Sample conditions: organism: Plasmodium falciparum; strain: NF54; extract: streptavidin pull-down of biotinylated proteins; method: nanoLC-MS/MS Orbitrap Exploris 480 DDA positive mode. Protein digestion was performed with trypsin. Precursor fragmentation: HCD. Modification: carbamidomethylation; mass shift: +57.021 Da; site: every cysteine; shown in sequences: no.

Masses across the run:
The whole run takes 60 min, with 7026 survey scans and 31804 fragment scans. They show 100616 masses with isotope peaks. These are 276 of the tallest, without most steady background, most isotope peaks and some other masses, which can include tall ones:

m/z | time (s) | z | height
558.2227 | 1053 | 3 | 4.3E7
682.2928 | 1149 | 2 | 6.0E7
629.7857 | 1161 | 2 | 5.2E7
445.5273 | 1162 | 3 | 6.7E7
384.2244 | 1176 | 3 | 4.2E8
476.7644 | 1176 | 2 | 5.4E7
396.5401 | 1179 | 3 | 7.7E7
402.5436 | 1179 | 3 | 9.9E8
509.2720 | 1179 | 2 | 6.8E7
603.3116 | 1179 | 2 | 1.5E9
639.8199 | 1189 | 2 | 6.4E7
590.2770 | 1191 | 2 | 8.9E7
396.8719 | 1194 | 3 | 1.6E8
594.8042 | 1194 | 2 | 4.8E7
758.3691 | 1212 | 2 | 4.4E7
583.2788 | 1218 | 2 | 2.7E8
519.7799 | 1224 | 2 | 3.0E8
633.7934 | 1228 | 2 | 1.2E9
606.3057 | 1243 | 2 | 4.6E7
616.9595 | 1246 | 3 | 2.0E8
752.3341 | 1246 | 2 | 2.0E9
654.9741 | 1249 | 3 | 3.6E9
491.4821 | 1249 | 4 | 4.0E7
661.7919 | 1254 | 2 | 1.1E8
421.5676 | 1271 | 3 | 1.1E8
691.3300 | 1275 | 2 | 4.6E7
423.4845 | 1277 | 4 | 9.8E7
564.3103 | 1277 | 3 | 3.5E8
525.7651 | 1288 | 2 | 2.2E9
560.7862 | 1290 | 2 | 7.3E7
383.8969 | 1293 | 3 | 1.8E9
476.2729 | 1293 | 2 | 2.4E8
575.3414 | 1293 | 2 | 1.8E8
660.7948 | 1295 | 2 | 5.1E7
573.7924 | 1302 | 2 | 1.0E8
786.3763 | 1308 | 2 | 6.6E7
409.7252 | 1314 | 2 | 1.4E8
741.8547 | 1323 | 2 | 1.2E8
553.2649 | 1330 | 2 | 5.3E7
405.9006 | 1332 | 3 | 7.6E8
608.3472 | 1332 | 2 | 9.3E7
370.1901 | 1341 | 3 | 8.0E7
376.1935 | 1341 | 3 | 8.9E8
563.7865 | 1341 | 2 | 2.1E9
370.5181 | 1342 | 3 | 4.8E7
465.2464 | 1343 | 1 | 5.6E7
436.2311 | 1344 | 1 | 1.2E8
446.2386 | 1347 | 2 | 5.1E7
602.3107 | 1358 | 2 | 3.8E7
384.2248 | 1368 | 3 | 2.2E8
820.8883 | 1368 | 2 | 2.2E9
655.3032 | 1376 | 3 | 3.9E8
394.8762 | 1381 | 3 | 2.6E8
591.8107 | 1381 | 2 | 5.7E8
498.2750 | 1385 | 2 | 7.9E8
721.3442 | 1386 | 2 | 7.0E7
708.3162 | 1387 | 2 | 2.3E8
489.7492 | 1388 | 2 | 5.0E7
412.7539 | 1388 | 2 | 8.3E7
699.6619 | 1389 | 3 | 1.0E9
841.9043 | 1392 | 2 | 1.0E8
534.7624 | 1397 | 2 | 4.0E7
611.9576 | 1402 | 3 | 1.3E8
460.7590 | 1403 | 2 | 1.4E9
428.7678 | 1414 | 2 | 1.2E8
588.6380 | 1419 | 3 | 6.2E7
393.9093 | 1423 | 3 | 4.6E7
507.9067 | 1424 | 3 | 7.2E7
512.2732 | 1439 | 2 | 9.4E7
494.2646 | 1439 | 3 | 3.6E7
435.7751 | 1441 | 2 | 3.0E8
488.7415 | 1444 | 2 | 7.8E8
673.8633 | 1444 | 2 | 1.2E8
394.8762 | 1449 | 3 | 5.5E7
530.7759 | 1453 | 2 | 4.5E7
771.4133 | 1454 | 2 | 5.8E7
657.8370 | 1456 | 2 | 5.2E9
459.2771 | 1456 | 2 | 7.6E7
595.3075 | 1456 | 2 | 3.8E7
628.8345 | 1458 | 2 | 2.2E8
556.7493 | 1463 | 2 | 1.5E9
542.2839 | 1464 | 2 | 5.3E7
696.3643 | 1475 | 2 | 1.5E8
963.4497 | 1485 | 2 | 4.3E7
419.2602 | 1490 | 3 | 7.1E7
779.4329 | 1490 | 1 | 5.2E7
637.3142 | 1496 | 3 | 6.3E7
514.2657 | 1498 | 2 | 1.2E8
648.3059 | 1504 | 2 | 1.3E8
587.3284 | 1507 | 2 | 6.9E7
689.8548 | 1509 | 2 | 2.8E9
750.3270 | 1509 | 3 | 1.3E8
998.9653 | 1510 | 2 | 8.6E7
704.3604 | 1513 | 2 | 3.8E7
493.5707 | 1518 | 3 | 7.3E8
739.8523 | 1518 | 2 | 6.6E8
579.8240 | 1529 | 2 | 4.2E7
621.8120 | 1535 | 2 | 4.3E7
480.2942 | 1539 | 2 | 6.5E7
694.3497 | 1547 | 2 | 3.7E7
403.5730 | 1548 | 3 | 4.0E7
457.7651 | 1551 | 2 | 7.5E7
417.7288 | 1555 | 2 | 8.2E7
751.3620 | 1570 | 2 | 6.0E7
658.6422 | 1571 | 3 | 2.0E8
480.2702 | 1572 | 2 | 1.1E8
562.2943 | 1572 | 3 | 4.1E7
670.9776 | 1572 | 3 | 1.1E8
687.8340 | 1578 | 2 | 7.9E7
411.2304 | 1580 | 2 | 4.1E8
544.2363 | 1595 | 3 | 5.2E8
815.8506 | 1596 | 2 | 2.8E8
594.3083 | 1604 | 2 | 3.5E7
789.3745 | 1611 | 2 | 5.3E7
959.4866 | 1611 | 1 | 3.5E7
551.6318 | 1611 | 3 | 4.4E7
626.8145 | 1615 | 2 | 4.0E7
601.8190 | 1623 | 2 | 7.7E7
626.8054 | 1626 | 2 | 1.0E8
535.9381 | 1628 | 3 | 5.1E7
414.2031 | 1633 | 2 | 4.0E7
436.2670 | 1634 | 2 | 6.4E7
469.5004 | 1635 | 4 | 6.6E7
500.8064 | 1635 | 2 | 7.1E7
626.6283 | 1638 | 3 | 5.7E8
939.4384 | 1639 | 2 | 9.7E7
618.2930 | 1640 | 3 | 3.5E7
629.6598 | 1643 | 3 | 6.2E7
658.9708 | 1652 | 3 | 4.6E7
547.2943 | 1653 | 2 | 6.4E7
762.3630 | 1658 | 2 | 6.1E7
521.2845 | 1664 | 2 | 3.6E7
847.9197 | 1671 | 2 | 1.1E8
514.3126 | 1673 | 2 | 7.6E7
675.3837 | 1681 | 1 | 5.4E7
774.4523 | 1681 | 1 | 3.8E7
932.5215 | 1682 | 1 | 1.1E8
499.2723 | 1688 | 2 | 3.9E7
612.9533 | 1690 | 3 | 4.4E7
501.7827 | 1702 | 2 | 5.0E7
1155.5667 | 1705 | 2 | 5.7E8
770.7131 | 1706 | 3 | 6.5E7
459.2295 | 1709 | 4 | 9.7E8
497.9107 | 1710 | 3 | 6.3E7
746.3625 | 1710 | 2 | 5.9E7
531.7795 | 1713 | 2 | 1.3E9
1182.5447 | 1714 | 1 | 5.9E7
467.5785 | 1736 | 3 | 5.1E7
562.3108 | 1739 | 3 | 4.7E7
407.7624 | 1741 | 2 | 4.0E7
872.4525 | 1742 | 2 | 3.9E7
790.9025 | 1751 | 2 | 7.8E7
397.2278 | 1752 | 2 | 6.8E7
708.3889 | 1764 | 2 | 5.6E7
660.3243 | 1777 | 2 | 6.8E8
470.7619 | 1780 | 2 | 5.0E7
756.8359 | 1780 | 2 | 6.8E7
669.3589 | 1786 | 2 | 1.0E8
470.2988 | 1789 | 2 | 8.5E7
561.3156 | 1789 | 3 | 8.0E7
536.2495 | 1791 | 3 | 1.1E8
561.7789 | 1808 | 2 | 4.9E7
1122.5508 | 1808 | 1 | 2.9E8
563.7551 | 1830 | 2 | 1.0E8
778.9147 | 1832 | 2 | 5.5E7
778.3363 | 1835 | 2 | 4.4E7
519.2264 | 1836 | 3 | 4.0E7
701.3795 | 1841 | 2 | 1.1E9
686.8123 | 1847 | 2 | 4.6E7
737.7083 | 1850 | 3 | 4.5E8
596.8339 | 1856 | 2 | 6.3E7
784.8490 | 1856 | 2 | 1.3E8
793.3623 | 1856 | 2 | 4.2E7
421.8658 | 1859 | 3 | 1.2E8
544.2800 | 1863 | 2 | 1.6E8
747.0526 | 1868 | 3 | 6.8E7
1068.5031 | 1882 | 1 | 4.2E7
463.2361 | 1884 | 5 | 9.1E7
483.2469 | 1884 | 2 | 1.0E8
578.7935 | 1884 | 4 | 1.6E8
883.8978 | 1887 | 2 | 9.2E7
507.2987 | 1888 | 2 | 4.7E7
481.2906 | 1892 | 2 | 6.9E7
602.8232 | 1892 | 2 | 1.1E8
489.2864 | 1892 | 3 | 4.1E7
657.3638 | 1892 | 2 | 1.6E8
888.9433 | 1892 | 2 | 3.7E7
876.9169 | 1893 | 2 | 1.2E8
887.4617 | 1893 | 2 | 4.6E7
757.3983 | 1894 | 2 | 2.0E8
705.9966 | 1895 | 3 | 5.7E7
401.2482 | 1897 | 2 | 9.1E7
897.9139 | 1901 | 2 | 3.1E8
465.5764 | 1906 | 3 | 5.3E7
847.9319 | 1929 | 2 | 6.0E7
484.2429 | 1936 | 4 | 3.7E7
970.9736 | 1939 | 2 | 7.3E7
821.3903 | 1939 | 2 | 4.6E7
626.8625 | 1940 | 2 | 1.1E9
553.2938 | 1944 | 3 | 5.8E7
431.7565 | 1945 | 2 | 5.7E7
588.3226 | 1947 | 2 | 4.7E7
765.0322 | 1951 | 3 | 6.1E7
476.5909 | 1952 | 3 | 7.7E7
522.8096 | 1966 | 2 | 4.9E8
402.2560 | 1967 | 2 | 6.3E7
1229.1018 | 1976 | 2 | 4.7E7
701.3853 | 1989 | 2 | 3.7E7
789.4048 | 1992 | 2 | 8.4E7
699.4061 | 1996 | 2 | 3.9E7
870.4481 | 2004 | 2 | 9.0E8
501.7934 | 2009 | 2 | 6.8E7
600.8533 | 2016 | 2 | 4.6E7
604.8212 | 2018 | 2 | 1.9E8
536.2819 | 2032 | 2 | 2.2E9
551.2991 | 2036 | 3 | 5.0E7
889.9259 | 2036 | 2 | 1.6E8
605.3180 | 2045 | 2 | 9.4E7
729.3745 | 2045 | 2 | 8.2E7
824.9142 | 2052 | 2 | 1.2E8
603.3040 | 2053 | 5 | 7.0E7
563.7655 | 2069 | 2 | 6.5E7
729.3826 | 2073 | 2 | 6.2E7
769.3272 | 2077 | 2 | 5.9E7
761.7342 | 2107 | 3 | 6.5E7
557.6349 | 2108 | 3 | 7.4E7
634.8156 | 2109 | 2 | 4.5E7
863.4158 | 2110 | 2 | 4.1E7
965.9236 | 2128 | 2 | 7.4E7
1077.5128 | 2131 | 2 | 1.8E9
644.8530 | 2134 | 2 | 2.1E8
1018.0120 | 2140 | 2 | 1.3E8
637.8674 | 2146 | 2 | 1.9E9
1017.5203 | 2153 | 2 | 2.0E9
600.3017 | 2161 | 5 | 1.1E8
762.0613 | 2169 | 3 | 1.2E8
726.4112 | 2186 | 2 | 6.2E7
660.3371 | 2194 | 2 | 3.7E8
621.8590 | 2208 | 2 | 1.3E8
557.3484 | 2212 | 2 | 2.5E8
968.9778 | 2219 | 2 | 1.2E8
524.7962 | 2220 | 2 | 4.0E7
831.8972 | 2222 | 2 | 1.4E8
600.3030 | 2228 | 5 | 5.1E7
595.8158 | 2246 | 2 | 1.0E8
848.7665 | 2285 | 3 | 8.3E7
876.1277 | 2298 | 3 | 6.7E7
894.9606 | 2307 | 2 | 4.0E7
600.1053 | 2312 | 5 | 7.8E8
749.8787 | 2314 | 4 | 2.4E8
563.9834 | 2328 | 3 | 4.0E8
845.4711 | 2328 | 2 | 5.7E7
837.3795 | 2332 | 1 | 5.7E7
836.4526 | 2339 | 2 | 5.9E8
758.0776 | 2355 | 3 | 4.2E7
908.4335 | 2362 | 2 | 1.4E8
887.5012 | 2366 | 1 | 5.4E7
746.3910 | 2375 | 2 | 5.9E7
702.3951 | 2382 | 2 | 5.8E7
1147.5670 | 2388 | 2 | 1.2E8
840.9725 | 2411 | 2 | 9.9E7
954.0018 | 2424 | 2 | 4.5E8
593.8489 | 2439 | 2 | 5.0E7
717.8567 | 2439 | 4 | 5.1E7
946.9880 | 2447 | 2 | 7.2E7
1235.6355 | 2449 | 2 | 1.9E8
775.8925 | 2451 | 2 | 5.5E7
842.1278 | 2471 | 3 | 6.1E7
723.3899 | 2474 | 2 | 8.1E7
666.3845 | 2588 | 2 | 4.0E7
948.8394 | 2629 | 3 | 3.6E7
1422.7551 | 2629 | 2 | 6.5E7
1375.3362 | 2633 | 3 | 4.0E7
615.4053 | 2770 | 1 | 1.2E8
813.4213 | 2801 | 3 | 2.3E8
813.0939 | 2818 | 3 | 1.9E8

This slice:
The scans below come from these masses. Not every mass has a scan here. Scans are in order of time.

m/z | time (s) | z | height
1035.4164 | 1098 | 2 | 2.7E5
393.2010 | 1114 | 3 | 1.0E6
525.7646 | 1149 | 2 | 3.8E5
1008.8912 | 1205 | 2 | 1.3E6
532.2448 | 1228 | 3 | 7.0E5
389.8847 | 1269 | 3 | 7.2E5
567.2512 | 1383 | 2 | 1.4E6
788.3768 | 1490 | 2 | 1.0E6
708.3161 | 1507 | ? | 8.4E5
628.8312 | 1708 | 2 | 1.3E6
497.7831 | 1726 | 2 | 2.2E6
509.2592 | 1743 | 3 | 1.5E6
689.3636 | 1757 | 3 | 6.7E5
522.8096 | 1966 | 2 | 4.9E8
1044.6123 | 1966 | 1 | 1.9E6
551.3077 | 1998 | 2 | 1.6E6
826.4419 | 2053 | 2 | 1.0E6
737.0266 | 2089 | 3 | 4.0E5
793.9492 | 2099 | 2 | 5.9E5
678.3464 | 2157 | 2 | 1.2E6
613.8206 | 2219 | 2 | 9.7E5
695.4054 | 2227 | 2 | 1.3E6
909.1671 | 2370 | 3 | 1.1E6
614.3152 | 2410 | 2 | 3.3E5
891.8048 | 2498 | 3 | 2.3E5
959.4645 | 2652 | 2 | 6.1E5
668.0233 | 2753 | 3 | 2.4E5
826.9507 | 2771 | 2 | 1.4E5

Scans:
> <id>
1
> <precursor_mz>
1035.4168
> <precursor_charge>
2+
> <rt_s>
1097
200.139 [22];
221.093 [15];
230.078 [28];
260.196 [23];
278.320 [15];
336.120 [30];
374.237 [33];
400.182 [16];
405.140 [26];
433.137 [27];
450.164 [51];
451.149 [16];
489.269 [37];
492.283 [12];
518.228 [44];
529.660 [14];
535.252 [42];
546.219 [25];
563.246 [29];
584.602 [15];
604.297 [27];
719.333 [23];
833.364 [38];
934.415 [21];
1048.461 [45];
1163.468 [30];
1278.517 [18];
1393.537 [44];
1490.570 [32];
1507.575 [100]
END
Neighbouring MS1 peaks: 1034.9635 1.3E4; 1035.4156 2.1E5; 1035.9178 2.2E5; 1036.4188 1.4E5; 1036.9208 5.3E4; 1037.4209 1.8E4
Best match: YGDNINDDDNTNDDDNIK
Match probability: 99%
Runners-up: none close
Assignments: 221.09 b2, 230.08 internal DN, 260.20 y2, 336.12 b3, 374.24 y3, 400.18 internal GDNI, 433.14 b4-NH3, 450.16 b4, 489.27 y4, 535.25 a5, 546.22 b5-NH3, 563.25 b5, 604.30 y5, 719.33 y6, 833.36 y7, 934.42 y8, 1048.46 y9, 1163.47 y10, 1278.52 y11, 1393.54 y12, 1490.57 y13-NH3, 1507.58 y13

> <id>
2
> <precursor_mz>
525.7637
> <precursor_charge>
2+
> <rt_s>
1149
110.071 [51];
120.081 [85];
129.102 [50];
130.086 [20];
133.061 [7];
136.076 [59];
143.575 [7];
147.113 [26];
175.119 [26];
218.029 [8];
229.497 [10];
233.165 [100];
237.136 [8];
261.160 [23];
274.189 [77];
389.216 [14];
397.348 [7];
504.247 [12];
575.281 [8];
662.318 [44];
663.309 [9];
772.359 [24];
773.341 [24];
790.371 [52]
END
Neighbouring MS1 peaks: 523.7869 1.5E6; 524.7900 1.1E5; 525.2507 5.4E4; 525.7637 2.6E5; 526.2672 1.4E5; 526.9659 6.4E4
Best match: FIQSADDVR
Match probability: 99%
Runners-up: none close
Assignments: 120.08 immonium F, 175.12 y1, 233.17 a2, 261.16 b2, 274.19 y2, 389.22 b3, 504.25 y4, 575.28 y5, 662.32 b6, 772.36 y7-H2O, 773.34 y7-NH3, 790.37 y7

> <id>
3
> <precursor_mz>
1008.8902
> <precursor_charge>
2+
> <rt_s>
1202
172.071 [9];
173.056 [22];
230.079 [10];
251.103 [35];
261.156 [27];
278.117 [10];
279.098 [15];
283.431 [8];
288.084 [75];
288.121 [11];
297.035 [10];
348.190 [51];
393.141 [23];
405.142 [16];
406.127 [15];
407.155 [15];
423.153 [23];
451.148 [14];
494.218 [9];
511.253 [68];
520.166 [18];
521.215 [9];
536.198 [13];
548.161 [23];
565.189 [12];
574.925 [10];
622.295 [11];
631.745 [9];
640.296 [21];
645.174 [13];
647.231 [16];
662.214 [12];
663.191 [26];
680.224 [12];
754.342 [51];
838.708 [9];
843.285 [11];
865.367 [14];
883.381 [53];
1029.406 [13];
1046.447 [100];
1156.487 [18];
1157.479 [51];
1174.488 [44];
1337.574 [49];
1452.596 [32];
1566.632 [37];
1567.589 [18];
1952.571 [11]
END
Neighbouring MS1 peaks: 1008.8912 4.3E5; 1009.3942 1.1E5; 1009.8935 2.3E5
Best match: GDDYNDYQYENEYSNK
Match probability: 99%
Runners-up: none close
Assignments: 173.06 b2, 230.08 internal ND, 251.10 internal YS, 261.16 y2, 278.12 internal YN, 279.10 internal DY, 288.08 b3, 348.19 y3, 393.14 internal DYN, 407.16 internal DYQ, 423.15 a4, 451.15 b4, 494.22 y4-NH3, 511.25 y4, 536.20 internal YENE, 548.16 b5-NH3, 565.19 b5, 622.30 y5-H2O, 640.30 y5, 662.21 b6-H2O, 663.19 b6-NH3, 680.22 b6, 754.34 y6, 843.29 b7, 865.37 y13++, 883.38 y7, 1029.41 y8-NH3, 1046.45 y8, 1156.49 y9-H2O, 1157.48 y9-NH3, 1174.49 y9, 1337.57 y10, 1452.60 y11, 1566.63 y12

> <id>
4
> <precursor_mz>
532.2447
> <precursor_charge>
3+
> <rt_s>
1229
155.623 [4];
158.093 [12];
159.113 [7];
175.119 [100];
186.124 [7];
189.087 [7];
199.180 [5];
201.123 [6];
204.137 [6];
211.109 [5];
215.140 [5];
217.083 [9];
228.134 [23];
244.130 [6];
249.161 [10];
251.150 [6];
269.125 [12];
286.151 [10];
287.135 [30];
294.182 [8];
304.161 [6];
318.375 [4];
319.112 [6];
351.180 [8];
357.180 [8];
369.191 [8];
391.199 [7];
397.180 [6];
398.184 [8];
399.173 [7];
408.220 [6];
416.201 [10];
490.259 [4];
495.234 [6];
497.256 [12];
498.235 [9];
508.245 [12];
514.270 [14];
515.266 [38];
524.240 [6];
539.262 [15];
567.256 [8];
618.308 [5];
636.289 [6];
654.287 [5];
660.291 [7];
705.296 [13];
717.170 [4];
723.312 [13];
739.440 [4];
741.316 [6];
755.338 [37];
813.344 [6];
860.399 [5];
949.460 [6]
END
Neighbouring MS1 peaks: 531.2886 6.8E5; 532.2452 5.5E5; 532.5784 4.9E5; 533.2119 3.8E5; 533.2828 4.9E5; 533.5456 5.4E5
Best match: NVHSESSVSEMNFK
Match probability: 99%
Runners-up: none close
Assignments: 186.12 a2, 294.18 y2, 351.18 b3, 391.20 y3-NH3, 408.22 y3, 539.26 y4, 567.26 b5, 654.29 b6, 723.31 b7-H2O, 741.32 b7, 755.34 y6

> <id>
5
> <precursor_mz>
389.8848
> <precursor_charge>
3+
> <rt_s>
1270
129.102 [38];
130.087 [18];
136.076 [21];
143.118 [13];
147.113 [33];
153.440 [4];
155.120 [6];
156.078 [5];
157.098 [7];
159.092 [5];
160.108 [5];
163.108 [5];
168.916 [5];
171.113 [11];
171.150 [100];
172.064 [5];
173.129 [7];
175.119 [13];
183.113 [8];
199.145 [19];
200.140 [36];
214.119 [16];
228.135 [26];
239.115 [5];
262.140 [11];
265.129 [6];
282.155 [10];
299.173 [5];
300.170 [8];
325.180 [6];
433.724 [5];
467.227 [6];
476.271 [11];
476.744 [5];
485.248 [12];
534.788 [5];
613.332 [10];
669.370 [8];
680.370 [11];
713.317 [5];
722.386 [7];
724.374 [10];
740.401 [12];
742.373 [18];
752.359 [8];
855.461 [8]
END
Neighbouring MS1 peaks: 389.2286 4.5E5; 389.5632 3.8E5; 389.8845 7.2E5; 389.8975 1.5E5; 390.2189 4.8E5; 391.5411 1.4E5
Best match: VVNIEHTLDK
Match probability: 99%
Runners-up: none close
Assignments: 129.10 y1-H2O, 130.09 y1-NH3, 147.11 y1, 171.15 a2, 199.15 b2, 200.14 internal NI-CO, 214.12 internal VN, 228.14 internal NI, 239.12 internal HT, 262.14 y2, 467.23 internal HTLD, 476.27 y4, 476.74 y8-NH3++, 485.25 y8++, 534.79 y9++, 613.33 y5, 724.37 y6-H2O, 742.37 y6, 855.46 y7

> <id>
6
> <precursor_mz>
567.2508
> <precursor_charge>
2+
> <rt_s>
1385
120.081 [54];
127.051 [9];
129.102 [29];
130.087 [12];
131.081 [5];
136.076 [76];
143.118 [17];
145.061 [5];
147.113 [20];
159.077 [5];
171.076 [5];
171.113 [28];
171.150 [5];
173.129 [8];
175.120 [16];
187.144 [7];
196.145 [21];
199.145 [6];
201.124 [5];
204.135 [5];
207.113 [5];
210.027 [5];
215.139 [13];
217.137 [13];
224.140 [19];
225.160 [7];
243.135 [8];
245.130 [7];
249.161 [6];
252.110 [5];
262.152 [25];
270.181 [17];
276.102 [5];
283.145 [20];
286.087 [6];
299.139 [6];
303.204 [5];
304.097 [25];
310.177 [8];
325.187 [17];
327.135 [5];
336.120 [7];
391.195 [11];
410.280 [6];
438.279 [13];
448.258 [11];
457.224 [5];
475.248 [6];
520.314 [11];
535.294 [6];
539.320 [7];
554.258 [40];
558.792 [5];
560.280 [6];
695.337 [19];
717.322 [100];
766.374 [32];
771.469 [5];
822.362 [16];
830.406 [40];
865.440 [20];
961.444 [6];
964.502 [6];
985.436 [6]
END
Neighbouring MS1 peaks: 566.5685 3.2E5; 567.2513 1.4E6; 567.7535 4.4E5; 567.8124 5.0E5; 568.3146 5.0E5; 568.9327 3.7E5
Best match: GDMLYYESR
Match probability: 99%
Runners-up: none close
Assignments: 136.08 immonium Y, 145.06 a2, 175.12 y1, 262.15 y2, 276.10 a3, 286.09 b3-H2O, 304.10 b3, 391.20 y3, 554.26 y4, 717.32 y5, 830.41 y6, 961.44 y7

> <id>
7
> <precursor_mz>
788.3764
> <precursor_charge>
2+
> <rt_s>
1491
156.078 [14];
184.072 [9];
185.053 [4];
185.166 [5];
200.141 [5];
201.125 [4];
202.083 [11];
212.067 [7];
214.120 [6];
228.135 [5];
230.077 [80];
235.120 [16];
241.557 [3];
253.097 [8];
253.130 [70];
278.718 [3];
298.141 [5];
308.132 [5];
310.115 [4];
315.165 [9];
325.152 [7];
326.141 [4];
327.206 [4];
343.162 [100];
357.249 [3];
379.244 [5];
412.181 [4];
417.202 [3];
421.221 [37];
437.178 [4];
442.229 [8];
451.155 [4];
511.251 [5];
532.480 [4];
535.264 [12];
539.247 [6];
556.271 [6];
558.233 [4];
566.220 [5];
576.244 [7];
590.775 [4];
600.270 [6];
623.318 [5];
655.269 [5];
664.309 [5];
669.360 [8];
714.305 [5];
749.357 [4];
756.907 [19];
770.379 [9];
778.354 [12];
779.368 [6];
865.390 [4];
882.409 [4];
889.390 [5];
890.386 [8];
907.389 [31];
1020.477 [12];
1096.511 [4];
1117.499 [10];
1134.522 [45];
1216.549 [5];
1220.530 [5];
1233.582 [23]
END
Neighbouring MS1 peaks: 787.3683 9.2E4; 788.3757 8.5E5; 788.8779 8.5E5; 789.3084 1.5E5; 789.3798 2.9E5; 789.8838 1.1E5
Best match: NDIVNIENENPAPH
Match probability: 99%
Runners-up: none close
Assignments: 156.08 y1, 200.14 internal NI-CO, 202.08 a2, 212.07 b2-H2O, 214.12 internal VN, 228.14 internal NI, 230.08 b2, 235.12 y2-H2O, 253.13 y2, 315.17 a3, 325.15 b3-H2O, 327.21 internal IVN, 343.16 b3, 412.18 internal ENPA, 421.22 y4, 442.23 b4, 535.26 y5, 539.25 b5-NH3, 556.27 b5, 664.31 y6, 669.36 b6, 778.35 y7, 779.37 p-H2O++, 889.39 y8-H2O, 907.39 y8, 1020.48 y9, 1117.50 y10-NH3, 1134.52 y10, 1216.55 y11-NH3, 1233.58 y11

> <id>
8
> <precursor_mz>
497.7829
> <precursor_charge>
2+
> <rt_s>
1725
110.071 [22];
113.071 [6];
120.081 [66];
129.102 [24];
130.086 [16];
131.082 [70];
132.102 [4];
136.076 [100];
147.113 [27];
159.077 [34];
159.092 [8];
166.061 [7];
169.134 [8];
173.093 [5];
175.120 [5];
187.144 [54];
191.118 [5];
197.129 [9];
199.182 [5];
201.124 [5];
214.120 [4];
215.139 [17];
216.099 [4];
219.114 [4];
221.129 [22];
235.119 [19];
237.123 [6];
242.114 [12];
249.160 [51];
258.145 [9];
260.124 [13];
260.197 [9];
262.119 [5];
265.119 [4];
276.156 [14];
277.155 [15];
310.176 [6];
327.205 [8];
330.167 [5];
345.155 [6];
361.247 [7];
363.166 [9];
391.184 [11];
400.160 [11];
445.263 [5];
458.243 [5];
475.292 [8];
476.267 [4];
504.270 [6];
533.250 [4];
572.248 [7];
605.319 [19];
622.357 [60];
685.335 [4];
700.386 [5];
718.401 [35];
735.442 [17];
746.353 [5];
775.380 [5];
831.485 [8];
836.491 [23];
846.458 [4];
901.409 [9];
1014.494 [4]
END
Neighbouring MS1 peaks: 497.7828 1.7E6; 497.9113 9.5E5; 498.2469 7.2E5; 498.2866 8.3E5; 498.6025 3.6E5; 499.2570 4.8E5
Best match: SATIFNTLK
Match probability: 99%
Runners-up: none close
Assignments: 120.08 immonium F, 129.10 y1-H2O, 130.09 y1-NH3, 131.08 a2, 147.11 y1, 159.08 b2, 173.09 internal AT, 187.14 internal TI-CO, 197.13 internal TI-H2O, 215.14 internal TI, 216.10 internal NT, 242.11 b3-H2O, 260.12 b3, 260.20 y2, 262.12 internal FN, 345.16 internal FNT-H2O, 361.25 y3, 363.17 internal FNT, 445.26 y8-H2O++, 475.29 y4, 622.36 y5, 735.44 y6, 836.49 y7

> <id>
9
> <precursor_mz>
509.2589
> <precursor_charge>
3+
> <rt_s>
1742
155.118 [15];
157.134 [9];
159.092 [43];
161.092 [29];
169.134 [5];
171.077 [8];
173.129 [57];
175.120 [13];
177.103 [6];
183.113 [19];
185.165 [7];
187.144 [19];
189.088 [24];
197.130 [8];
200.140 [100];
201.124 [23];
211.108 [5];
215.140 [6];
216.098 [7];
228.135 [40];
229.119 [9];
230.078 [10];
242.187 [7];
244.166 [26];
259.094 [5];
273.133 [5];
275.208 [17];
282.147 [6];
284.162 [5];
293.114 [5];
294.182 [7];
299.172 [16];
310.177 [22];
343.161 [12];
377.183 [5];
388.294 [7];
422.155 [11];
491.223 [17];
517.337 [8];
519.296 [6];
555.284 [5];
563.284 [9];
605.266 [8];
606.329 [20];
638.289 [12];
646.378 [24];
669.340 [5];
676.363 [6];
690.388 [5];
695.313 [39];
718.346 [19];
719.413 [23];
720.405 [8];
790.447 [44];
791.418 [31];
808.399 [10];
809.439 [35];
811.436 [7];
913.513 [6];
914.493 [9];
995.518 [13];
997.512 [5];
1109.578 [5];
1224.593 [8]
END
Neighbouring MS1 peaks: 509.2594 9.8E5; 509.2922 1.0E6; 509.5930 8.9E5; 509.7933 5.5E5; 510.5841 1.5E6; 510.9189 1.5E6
Best match: STLDNWYEEIKK
Match probability: 99%
Runners-up: none close
Assignments: 159.09 immonium W, 161.09 a2, 171.08 b2-H2O, 189.09 b2, 275.21 y2, 284.16 b3-H2O, 343.16 internal LDN, 388.29 y3, 422.16 internal YEE, 517.34 y4, 555.28 y8++, 646.38 y5, 669.34 y10++, 791.42 y6-H2O, 809.44 y6, 995.52 y7, 1109.58 y8, 1224.59 y9

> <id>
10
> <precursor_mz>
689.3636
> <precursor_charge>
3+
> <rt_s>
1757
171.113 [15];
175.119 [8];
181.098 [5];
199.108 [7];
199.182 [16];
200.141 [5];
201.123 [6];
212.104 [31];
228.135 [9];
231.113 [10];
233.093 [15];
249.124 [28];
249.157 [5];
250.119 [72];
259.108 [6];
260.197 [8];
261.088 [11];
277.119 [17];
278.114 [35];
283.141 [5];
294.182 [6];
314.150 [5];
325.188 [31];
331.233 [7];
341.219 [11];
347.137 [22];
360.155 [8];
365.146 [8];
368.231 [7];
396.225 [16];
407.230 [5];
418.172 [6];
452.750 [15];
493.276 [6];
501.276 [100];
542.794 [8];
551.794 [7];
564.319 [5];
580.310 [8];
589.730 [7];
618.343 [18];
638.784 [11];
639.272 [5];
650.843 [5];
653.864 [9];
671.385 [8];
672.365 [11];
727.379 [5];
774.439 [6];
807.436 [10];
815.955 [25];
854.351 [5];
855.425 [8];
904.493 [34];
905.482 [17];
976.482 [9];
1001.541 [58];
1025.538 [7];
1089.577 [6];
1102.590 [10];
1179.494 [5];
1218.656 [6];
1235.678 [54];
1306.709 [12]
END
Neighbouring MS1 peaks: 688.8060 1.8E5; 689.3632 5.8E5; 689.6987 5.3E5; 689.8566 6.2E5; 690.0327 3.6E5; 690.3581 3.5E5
Best match: NYSAPNLAPLNHSQIDAIK
Match probability: 99%
Runners-up: none close
Assignments: 250.12 a2, 260.20 y2, 261.09 b2-NH3, 278.11 b2, 283.14 internal APN, 325.19 internal PNL, 331.23 y3, 347.14 b3-H2O, 365.15 b3, 396.23 internal APNL, 418.17 b4-H2O, 493.28 internal PNLAP, 618.34 y11++, 653.86 y12++, 774.44 y7, 807.44 y15-NH3++, 815.96 y15++, 1025.54 y9, 1218.66 y11-NH3, 1235.68 y11, 1306.71 y12

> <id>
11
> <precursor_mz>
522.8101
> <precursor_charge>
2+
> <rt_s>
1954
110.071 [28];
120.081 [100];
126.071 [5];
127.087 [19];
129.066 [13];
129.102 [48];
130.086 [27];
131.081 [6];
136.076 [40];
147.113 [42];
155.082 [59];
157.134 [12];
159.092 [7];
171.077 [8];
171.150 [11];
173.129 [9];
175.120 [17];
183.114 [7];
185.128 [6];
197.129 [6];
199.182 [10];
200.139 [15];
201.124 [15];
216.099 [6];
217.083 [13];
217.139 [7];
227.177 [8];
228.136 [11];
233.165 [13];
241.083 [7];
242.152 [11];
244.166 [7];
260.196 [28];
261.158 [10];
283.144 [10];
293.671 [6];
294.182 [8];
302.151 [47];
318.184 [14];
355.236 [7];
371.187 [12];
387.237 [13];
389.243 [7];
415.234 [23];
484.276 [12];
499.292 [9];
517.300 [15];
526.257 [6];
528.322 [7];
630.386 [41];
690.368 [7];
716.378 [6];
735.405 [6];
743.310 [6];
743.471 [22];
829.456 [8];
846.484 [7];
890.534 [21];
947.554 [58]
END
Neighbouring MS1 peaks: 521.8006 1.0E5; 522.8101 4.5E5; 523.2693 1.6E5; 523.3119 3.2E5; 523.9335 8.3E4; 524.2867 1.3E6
Best match: PGFIIQELK
Match probability: 99%
Runners-up: none close
Assignments: 120.08 immonium F, 127.09 a2, 129.10 y1-H2O, 130.09 y1-NH3, 147.11 y1, 155.08 b2, 199.18 internal II-CO, 227.18 internal II, 233.17 internal FI-CO, 242.15 internal IQ, 260.20 y2, 261.16 internal FI, 302.15 b3, 318.18 internal GFI, 355.24 internal IIQ, 387.24 a4, 389.24 y3, 415.23 b4, 484.28 internal IIQE, 499.29 y4-H2O, 517.30 y4, 528.32 b5, 630.39 y5, 743.47 y6, 890.53 y7, 947.55 y8

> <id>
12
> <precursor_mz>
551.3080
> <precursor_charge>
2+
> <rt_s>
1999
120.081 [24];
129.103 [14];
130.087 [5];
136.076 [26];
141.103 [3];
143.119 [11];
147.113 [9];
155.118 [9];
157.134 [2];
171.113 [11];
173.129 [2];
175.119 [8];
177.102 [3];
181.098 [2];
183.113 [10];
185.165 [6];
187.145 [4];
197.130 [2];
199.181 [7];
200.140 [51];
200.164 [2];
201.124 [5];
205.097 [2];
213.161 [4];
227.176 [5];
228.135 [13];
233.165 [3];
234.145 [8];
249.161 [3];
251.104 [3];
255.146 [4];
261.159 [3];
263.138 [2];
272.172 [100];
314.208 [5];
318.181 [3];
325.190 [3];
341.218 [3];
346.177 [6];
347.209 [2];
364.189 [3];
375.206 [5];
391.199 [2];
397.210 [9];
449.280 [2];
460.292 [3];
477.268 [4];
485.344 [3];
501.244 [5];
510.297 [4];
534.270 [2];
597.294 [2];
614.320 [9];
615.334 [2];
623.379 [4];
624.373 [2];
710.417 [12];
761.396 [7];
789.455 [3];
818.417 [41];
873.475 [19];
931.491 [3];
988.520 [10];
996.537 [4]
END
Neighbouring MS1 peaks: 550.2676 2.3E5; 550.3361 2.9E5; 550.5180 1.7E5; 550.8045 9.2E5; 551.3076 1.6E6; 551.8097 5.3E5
Best match: LGIGFLNDPR
Match probability: 99%
Runners-up: none close
Assignments: 120.08 immonium F, 143.12 a2, 171.11 b2, 175.12 y1, 177.10 internal GF-CO, 200.14 internal LN-CO, 205.10 internal GF, 228.14 internal LN, 233.17 internal FL-CO, 255.15 y2-NH3, 261.16 internal FL, 272.17 y2, 318.18 internal IGF, 341.22 b4, 375.21 internal FLN, 501.24 y4, 597.29 y5-NH3, 614.32 y5, 761.40 y6, 818.42 y7, 931.49 y8, 988.52 y9

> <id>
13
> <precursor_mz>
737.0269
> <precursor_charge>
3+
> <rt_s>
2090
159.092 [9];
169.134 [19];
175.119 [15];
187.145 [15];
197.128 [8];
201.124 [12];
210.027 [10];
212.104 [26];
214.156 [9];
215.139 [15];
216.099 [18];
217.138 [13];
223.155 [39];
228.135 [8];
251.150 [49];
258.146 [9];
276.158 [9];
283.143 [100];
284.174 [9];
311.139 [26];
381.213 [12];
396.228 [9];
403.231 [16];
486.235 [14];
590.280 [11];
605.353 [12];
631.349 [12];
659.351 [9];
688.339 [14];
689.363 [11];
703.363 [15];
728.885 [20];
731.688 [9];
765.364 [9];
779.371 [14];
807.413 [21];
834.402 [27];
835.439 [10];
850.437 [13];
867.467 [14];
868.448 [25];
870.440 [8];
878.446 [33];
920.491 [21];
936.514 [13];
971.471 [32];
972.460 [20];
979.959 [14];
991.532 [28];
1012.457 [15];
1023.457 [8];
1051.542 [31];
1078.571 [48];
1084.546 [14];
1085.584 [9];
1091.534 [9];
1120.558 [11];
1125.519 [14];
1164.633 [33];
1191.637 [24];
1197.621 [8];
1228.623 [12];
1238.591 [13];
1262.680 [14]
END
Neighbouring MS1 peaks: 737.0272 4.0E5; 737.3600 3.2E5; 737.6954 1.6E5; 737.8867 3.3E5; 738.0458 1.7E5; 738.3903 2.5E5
Best match: HLTNNTDDTILHMIENAEK
Match probability: 90%
Runners-up: none close
Assignments: 223.16 a2, 251.15 b2, 258.15 y2-H2O, 276.16 y2, 486.24 y8++, 590.28 y5, 688.34 b12++, 703.36 y6, 834.40 y7, 971.47 y8, 979.96 y17++, 1023.46 b18-NH3++, 1084.55 y9, 1125.52 b10, 1197.62 y10, 1238.59 b11

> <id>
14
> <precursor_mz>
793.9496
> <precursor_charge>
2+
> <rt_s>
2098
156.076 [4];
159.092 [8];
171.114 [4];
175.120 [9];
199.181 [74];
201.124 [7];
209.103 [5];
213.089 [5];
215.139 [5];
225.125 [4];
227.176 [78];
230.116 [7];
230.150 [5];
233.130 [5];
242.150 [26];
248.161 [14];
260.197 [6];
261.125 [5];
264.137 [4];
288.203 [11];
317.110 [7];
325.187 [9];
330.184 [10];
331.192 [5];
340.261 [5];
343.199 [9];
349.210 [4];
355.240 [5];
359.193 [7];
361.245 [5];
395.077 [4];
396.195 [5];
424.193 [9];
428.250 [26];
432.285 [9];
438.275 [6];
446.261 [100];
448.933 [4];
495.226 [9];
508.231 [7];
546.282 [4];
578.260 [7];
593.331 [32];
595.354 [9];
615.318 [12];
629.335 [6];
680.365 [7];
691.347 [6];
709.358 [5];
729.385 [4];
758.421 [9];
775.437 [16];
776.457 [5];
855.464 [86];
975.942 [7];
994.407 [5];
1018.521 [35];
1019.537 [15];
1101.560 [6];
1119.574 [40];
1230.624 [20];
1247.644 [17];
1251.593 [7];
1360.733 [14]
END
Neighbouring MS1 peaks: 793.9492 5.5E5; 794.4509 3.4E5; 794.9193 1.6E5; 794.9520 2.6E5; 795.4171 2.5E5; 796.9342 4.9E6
Best match: ILLQTYPYYATLK
Match probability: 99%
Runners-up: none close
Assignments: 199.18 a2, 215.14 internal TL, 227.18 b2, 230.12 internal QT, 233.13 internal YP-CO, 242.15 internal LQ, 260.20 y2, 261.13 internal YP, 325.19 internal LQT-H2O, 340.26 b3, 343.20 internal LQT, 361.25 y3, 432.29 y4, 495.23 internal PYYA, 595.35 y5, 615.32 y10-H2O++, 709.36 internal PYYATL, 758.42 y6, 855.46 y7, 1018.52 y8, 1101.56 y9-H2O, 1119.57 y9, 1230.62 y10-NH3, 1247.64 y10, 1360.73 y11

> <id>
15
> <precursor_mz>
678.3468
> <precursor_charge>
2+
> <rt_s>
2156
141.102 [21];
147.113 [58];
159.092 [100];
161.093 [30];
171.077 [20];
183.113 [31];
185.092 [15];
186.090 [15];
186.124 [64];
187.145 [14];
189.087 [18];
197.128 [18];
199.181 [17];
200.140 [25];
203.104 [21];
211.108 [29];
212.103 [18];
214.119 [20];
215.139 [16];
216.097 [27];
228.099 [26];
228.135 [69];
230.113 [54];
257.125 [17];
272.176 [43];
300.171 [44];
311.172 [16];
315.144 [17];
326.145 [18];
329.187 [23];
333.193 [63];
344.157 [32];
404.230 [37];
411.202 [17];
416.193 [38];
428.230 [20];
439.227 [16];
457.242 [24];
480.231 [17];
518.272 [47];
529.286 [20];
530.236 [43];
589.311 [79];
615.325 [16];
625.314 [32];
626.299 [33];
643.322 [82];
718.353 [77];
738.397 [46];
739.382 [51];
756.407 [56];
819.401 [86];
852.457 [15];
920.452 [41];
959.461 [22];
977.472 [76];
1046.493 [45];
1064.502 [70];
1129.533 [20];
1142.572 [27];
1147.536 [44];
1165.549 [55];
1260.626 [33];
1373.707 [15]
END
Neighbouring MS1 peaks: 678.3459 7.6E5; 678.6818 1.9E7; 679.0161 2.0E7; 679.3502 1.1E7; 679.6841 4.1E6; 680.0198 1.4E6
Best match: NVEESLFNYIK
Match probability: 85%
Runners-up: none close
Assignments: 147.11 y1, 186.12 a2, 214.12 b2, 819.40 b7, 1142.57 y9
Probable co-eluting peptide: INTQWLLTSGTTEANAWK (3+), giving 228.14 b2, 333.19 y2, 404.23 y3, 457.24 b4, 518.27 y4, 589.31 y5, 643.32 b5, 718.35 y6, 756.41 b6, 920.45 y8, 977.47 y9, 1064.50 y10, 1165.55 y11

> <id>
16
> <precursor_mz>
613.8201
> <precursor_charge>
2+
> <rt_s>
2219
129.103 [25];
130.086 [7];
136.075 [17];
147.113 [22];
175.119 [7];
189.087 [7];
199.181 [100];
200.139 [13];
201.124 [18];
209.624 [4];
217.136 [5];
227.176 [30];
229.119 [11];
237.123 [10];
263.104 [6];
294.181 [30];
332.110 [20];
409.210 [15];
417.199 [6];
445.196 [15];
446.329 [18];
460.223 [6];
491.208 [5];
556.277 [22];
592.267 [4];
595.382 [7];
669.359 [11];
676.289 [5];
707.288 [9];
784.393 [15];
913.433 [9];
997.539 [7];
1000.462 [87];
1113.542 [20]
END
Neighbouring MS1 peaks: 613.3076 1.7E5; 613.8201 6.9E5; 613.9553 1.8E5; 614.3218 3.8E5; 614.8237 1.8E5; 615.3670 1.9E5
Best match: ILSEDIFDFK
Match probability: 99%
Runners-up: none close
Assignments: 129.10 y1-H2O, 130.09 y1-NH3, 147.11 y1, 199.18 a2, 201.12 internal LS, 227.18 b2, 229.12 internal DI, 263.10 internal FD, 294.18 y2, 332.11 internal SED, 409.21 y3, 445.20 internal LSED, 556.28 y4, 669.36 y5, 784.39 y6, 913.43 y7, 1000.46 y8, 1113.54 y9

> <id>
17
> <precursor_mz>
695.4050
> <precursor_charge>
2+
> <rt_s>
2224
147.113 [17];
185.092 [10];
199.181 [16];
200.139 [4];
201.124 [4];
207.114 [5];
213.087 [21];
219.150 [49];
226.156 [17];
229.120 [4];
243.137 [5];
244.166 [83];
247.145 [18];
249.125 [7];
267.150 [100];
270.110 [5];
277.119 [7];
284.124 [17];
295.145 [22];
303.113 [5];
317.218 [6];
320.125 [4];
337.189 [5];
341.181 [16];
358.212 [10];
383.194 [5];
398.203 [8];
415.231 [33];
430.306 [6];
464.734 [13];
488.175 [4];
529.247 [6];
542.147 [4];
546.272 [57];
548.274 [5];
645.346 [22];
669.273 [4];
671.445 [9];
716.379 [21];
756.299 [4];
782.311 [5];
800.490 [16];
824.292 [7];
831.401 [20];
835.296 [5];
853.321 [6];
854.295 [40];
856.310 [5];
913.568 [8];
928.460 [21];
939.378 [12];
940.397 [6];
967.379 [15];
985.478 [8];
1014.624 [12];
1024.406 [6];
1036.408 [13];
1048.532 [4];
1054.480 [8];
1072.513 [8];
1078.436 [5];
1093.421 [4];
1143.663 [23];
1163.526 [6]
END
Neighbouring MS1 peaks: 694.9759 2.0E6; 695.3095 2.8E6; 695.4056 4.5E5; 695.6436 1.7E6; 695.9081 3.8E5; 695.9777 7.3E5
Best match: FVETIELQIGLK
Match probability: 99%
Runners-up: none close
Assignments: 147.11 y1, 219.15 a2, 247.15 b2, 317.22 y3, 430.31 y4, 671.45 y6, 800.49 y7, 913.57 y8, 1014.62 y9, 1143.66 y10

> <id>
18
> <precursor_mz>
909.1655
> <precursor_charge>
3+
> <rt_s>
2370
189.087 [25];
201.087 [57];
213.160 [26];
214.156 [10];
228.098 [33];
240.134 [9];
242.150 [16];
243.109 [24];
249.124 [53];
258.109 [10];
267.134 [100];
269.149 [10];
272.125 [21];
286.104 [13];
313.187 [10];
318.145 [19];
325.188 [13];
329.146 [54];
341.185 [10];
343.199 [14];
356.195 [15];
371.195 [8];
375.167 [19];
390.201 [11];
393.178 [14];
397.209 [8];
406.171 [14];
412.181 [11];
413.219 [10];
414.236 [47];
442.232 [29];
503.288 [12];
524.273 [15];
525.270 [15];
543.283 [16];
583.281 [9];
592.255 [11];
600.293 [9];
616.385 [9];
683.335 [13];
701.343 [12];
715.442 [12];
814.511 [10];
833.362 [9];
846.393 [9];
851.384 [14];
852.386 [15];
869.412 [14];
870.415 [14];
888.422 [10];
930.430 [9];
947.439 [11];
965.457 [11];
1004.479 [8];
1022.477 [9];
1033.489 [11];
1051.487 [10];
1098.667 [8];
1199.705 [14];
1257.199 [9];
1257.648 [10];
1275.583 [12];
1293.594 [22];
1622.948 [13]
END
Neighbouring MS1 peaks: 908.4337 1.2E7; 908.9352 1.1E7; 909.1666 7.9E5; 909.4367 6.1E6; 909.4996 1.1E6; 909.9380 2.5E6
Best match: IVFNGEADEKPNVITGNLVVILNEK
Match probability: 90%
Runners-up: none close
Assignments: 213.16 b2, 390.20 y3, 503.29 y4, 715.44 y6, 814.51 y7, 846.39 b8, 1098.67 y10, 1199.71 y11, 1622.95 y15

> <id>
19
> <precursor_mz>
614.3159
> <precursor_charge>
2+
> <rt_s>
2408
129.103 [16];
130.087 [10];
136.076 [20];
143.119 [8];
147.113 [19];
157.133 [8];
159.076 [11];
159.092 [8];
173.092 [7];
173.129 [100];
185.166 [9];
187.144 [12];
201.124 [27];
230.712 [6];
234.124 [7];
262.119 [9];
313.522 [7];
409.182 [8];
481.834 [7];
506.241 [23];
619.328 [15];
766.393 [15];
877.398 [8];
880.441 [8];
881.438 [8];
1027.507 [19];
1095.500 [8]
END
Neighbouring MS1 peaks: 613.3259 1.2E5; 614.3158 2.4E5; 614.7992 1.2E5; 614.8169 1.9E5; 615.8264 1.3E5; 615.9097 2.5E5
Best match: SIFNFLNNMK
Match probability: 99%
Runners-up: none close
Assignments: 129.10 y1-H2O, 130.09 y1-NH3, 147.11 y1, 173.13 a2, 201.12 b2, 234.12 internal FN-CO, 262.12 internal FN, 506.24 y4, 619.33 y5, 766.39 y6, 880.44 y7, 881.44 y7 isotope, 1027.51 y8

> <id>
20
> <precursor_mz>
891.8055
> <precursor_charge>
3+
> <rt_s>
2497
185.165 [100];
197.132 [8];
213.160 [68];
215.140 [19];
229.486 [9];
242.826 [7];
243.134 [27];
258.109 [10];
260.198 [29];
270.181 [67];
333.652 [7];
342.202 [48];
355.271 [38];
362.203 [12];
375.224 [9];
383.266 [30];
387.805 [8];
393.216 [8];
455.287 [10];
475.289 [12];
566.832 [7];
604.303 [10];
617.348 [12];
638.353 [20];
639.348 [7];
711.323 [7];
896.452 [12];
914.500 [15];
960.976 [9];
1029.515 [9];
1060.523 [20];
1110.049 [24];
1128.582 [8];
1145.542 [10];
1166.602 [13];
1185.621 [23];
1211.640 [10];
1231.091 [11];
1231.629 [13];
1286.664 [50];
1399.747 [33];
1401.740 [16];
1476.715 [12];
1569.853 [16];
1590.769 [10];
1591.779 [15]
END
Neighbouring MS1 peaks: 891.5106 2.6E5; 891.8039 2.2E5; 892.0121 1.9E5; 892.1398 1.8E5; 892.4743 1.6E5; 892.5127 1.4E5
Best match: VIEIVSLESINHEEYSTILEDIK
Match probability: 90%
Runners-up: none close
Assignments: 185.17 a2, 213.16 b2, 260.20 y2, 342.20 b3, 375.22 y3, 455.29 b4, 617.35 y5, 1060.52 y18++, 1110.05 y19++, 1166.60 y20++, 1476.72 y12, 1590.77 y13, 1591.78 y13 isotope
Probable co-eluting peptide: LVGIITGVDYLYLTNK (2+), giving 270.18 b3, 362.20 y3, 383.27 b4, 475.29 y4, 638.35 y5, 914.50 y7, 1185.62 y10, 1286.66 y11, 1399.75 y12, 1569.85 y14

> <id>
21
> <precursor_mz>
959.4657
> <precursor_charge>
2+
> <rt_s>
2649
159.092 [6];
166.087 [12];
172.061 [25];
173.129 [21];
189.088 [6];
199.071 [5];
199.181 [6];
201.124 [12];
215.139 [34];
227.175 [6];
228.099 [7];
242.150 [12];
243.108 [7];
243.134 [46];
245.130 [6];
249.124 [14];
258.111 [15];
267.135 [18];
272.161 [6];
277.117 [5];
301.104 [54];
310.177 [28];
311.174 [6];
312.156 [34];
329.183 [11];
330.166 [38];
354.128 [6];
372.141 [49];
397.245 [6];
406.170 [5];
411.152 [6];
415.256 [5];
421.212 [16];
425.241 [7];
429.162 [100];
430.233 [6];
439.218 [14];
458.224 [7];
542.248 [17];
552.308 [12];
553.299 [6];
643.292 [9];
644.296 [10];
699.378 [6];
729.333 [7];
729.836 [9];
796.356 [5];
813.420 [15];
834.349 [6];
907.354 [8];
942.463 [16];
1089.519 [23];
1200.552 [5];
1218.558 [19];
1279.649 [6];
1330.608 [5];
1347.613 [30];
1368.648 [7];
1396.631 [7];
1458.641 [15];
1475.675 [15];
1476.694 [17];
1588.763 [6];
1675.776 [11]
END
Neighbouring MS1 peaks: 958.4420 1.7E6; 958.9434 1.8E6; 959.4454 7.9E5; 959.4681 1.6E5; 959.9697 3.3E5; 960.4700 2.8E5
Best match: LESLQEEFENFLEYK
Match probability: 99%
Runners-up: none close
Assignments: 173.13 internal SL-CO, 201.12 internal SL, 215.14 a2, 242.15 internal LQ, 243.13 b2, 249.12 internal EF-CO, 258.11 internal QE, 277.12 internal EF, 310.18 y2, 311.17 internal SLQ-H2O, 312.16 b3-H2O, 329.18 internal SLQ, 330.17 b3, 421.21 y3-H2O, 425.24 b4-H2O, 439.22 y3, 458.22 internal ESLQ, 552.31 y4, 553.30 b5-H2O, 699.38 y5, 729.33 y11-H2O++, 729.84 y11-NH3++, 813.42 y6, 942.46 y7, 1089.52 y8, 1200.55 y9-H2O, 1218.56 y9, 1330.61 y10-NH3, 1347.61 y10, 1458.64 y11-NH3, 1475.68 y11, 1588.76 y12, 1675.78 y13

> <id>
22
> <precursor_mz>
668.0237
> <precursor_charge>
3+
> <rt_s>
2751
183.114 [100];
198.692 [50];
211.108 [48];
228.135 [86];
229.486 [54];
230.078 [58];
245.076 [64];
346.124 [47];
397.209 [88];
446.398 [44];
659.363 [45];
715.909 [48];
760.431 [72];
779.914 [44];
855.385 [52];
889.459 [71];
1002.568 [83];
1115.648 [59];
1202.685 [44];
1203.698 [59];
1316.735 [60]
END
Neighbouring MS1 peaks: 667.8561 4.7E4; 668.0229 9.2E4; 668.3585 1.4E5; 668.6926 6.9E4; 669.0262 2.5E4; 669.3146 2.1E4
Best match: LNDETLNSILEHLISYK
Match probability: 90%
Runners-up: none close
Assignments: 211.11 b2-NH3, 228.14 b2, 230.08 internal ND, 245.08 internal DE, 346.12 internal DET, 397.21 y3, 760.43 y6, 1002.57 y8, 1115.65 y9, 1202.69 y10, 1203.70 y10 isotope, 1316.74 y11

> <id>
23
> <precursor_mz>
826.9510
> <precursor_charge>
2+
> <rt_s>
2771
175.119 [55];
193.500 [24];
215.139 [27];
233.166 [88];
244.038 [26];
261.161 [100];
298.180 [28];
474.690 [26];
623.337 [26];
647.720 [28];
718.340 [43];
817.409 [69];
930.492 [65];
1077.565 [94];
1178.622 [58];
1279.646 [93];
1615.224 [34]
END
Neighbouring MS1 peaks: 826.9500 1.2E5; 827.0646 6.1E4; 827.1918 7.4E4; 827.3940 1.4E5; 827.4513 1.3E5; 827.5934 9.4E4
Best match: LFLTTFLVLDEADR
Match probability: 99%
Runners-up: none close
Assignments: 175.12 y1, 215.14 internal LT, 233.17 a2, 261.16 b2, 718.34 y6, 817.41 y7, 930.49 y8, 1077.57 y9, 1279.65 y11

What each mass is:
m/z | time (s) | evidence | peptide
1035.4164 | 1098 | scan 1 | YGDNINDDDNTNDDDNIK
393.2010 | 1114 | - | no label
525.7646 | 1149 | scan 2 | FIQSADDVR
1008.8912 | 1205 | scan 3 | GDDYNDYQYENEYSNK
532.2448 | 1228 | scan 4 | NVHSESSVSEMNFK
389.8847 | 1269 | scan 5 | VVNIEHTLDK
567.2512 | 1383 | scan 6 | GDMLYYESR
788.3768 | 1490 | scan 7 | NDIVNIENENPAPH
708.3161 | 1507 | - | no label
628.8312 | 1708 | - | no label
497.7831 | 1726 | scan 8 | SATIFNTLK
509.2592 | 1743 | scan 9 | STLDNWYEEIKK
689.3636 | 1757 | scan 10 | NYSAPNLAPLNHSQIDAIK
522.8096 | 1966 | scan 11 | PGFIIQELK
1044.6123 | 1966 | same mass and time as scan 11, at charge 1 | PGFIIQELK
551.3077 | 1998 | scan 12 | LGIGFLNDPR
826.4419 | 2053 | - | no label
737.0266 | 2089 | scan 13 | HLTNNTDDTILHMIENAEK
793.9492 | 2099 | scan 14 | ILLQTYPYYATLK
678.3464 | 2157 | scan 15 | NVEESLFNYIK
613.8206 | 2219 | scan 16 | ILSEDIFDFK
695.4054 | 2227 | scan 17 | FVETIELQIGLK
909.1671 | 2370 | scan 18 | IVFNGEADEKPNVITGNLVVILNEK
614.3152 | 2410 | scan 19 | SIFNFLNNMK
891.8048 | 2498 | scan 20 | VIEIVSLESINHEEYSTILEDIK
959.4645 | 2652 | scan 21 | LESLQEEFENFLEYK
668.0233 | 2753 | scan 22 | LNDETLNSILEHLISYK
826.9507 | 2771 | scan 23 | LFLTTFLVLDEADR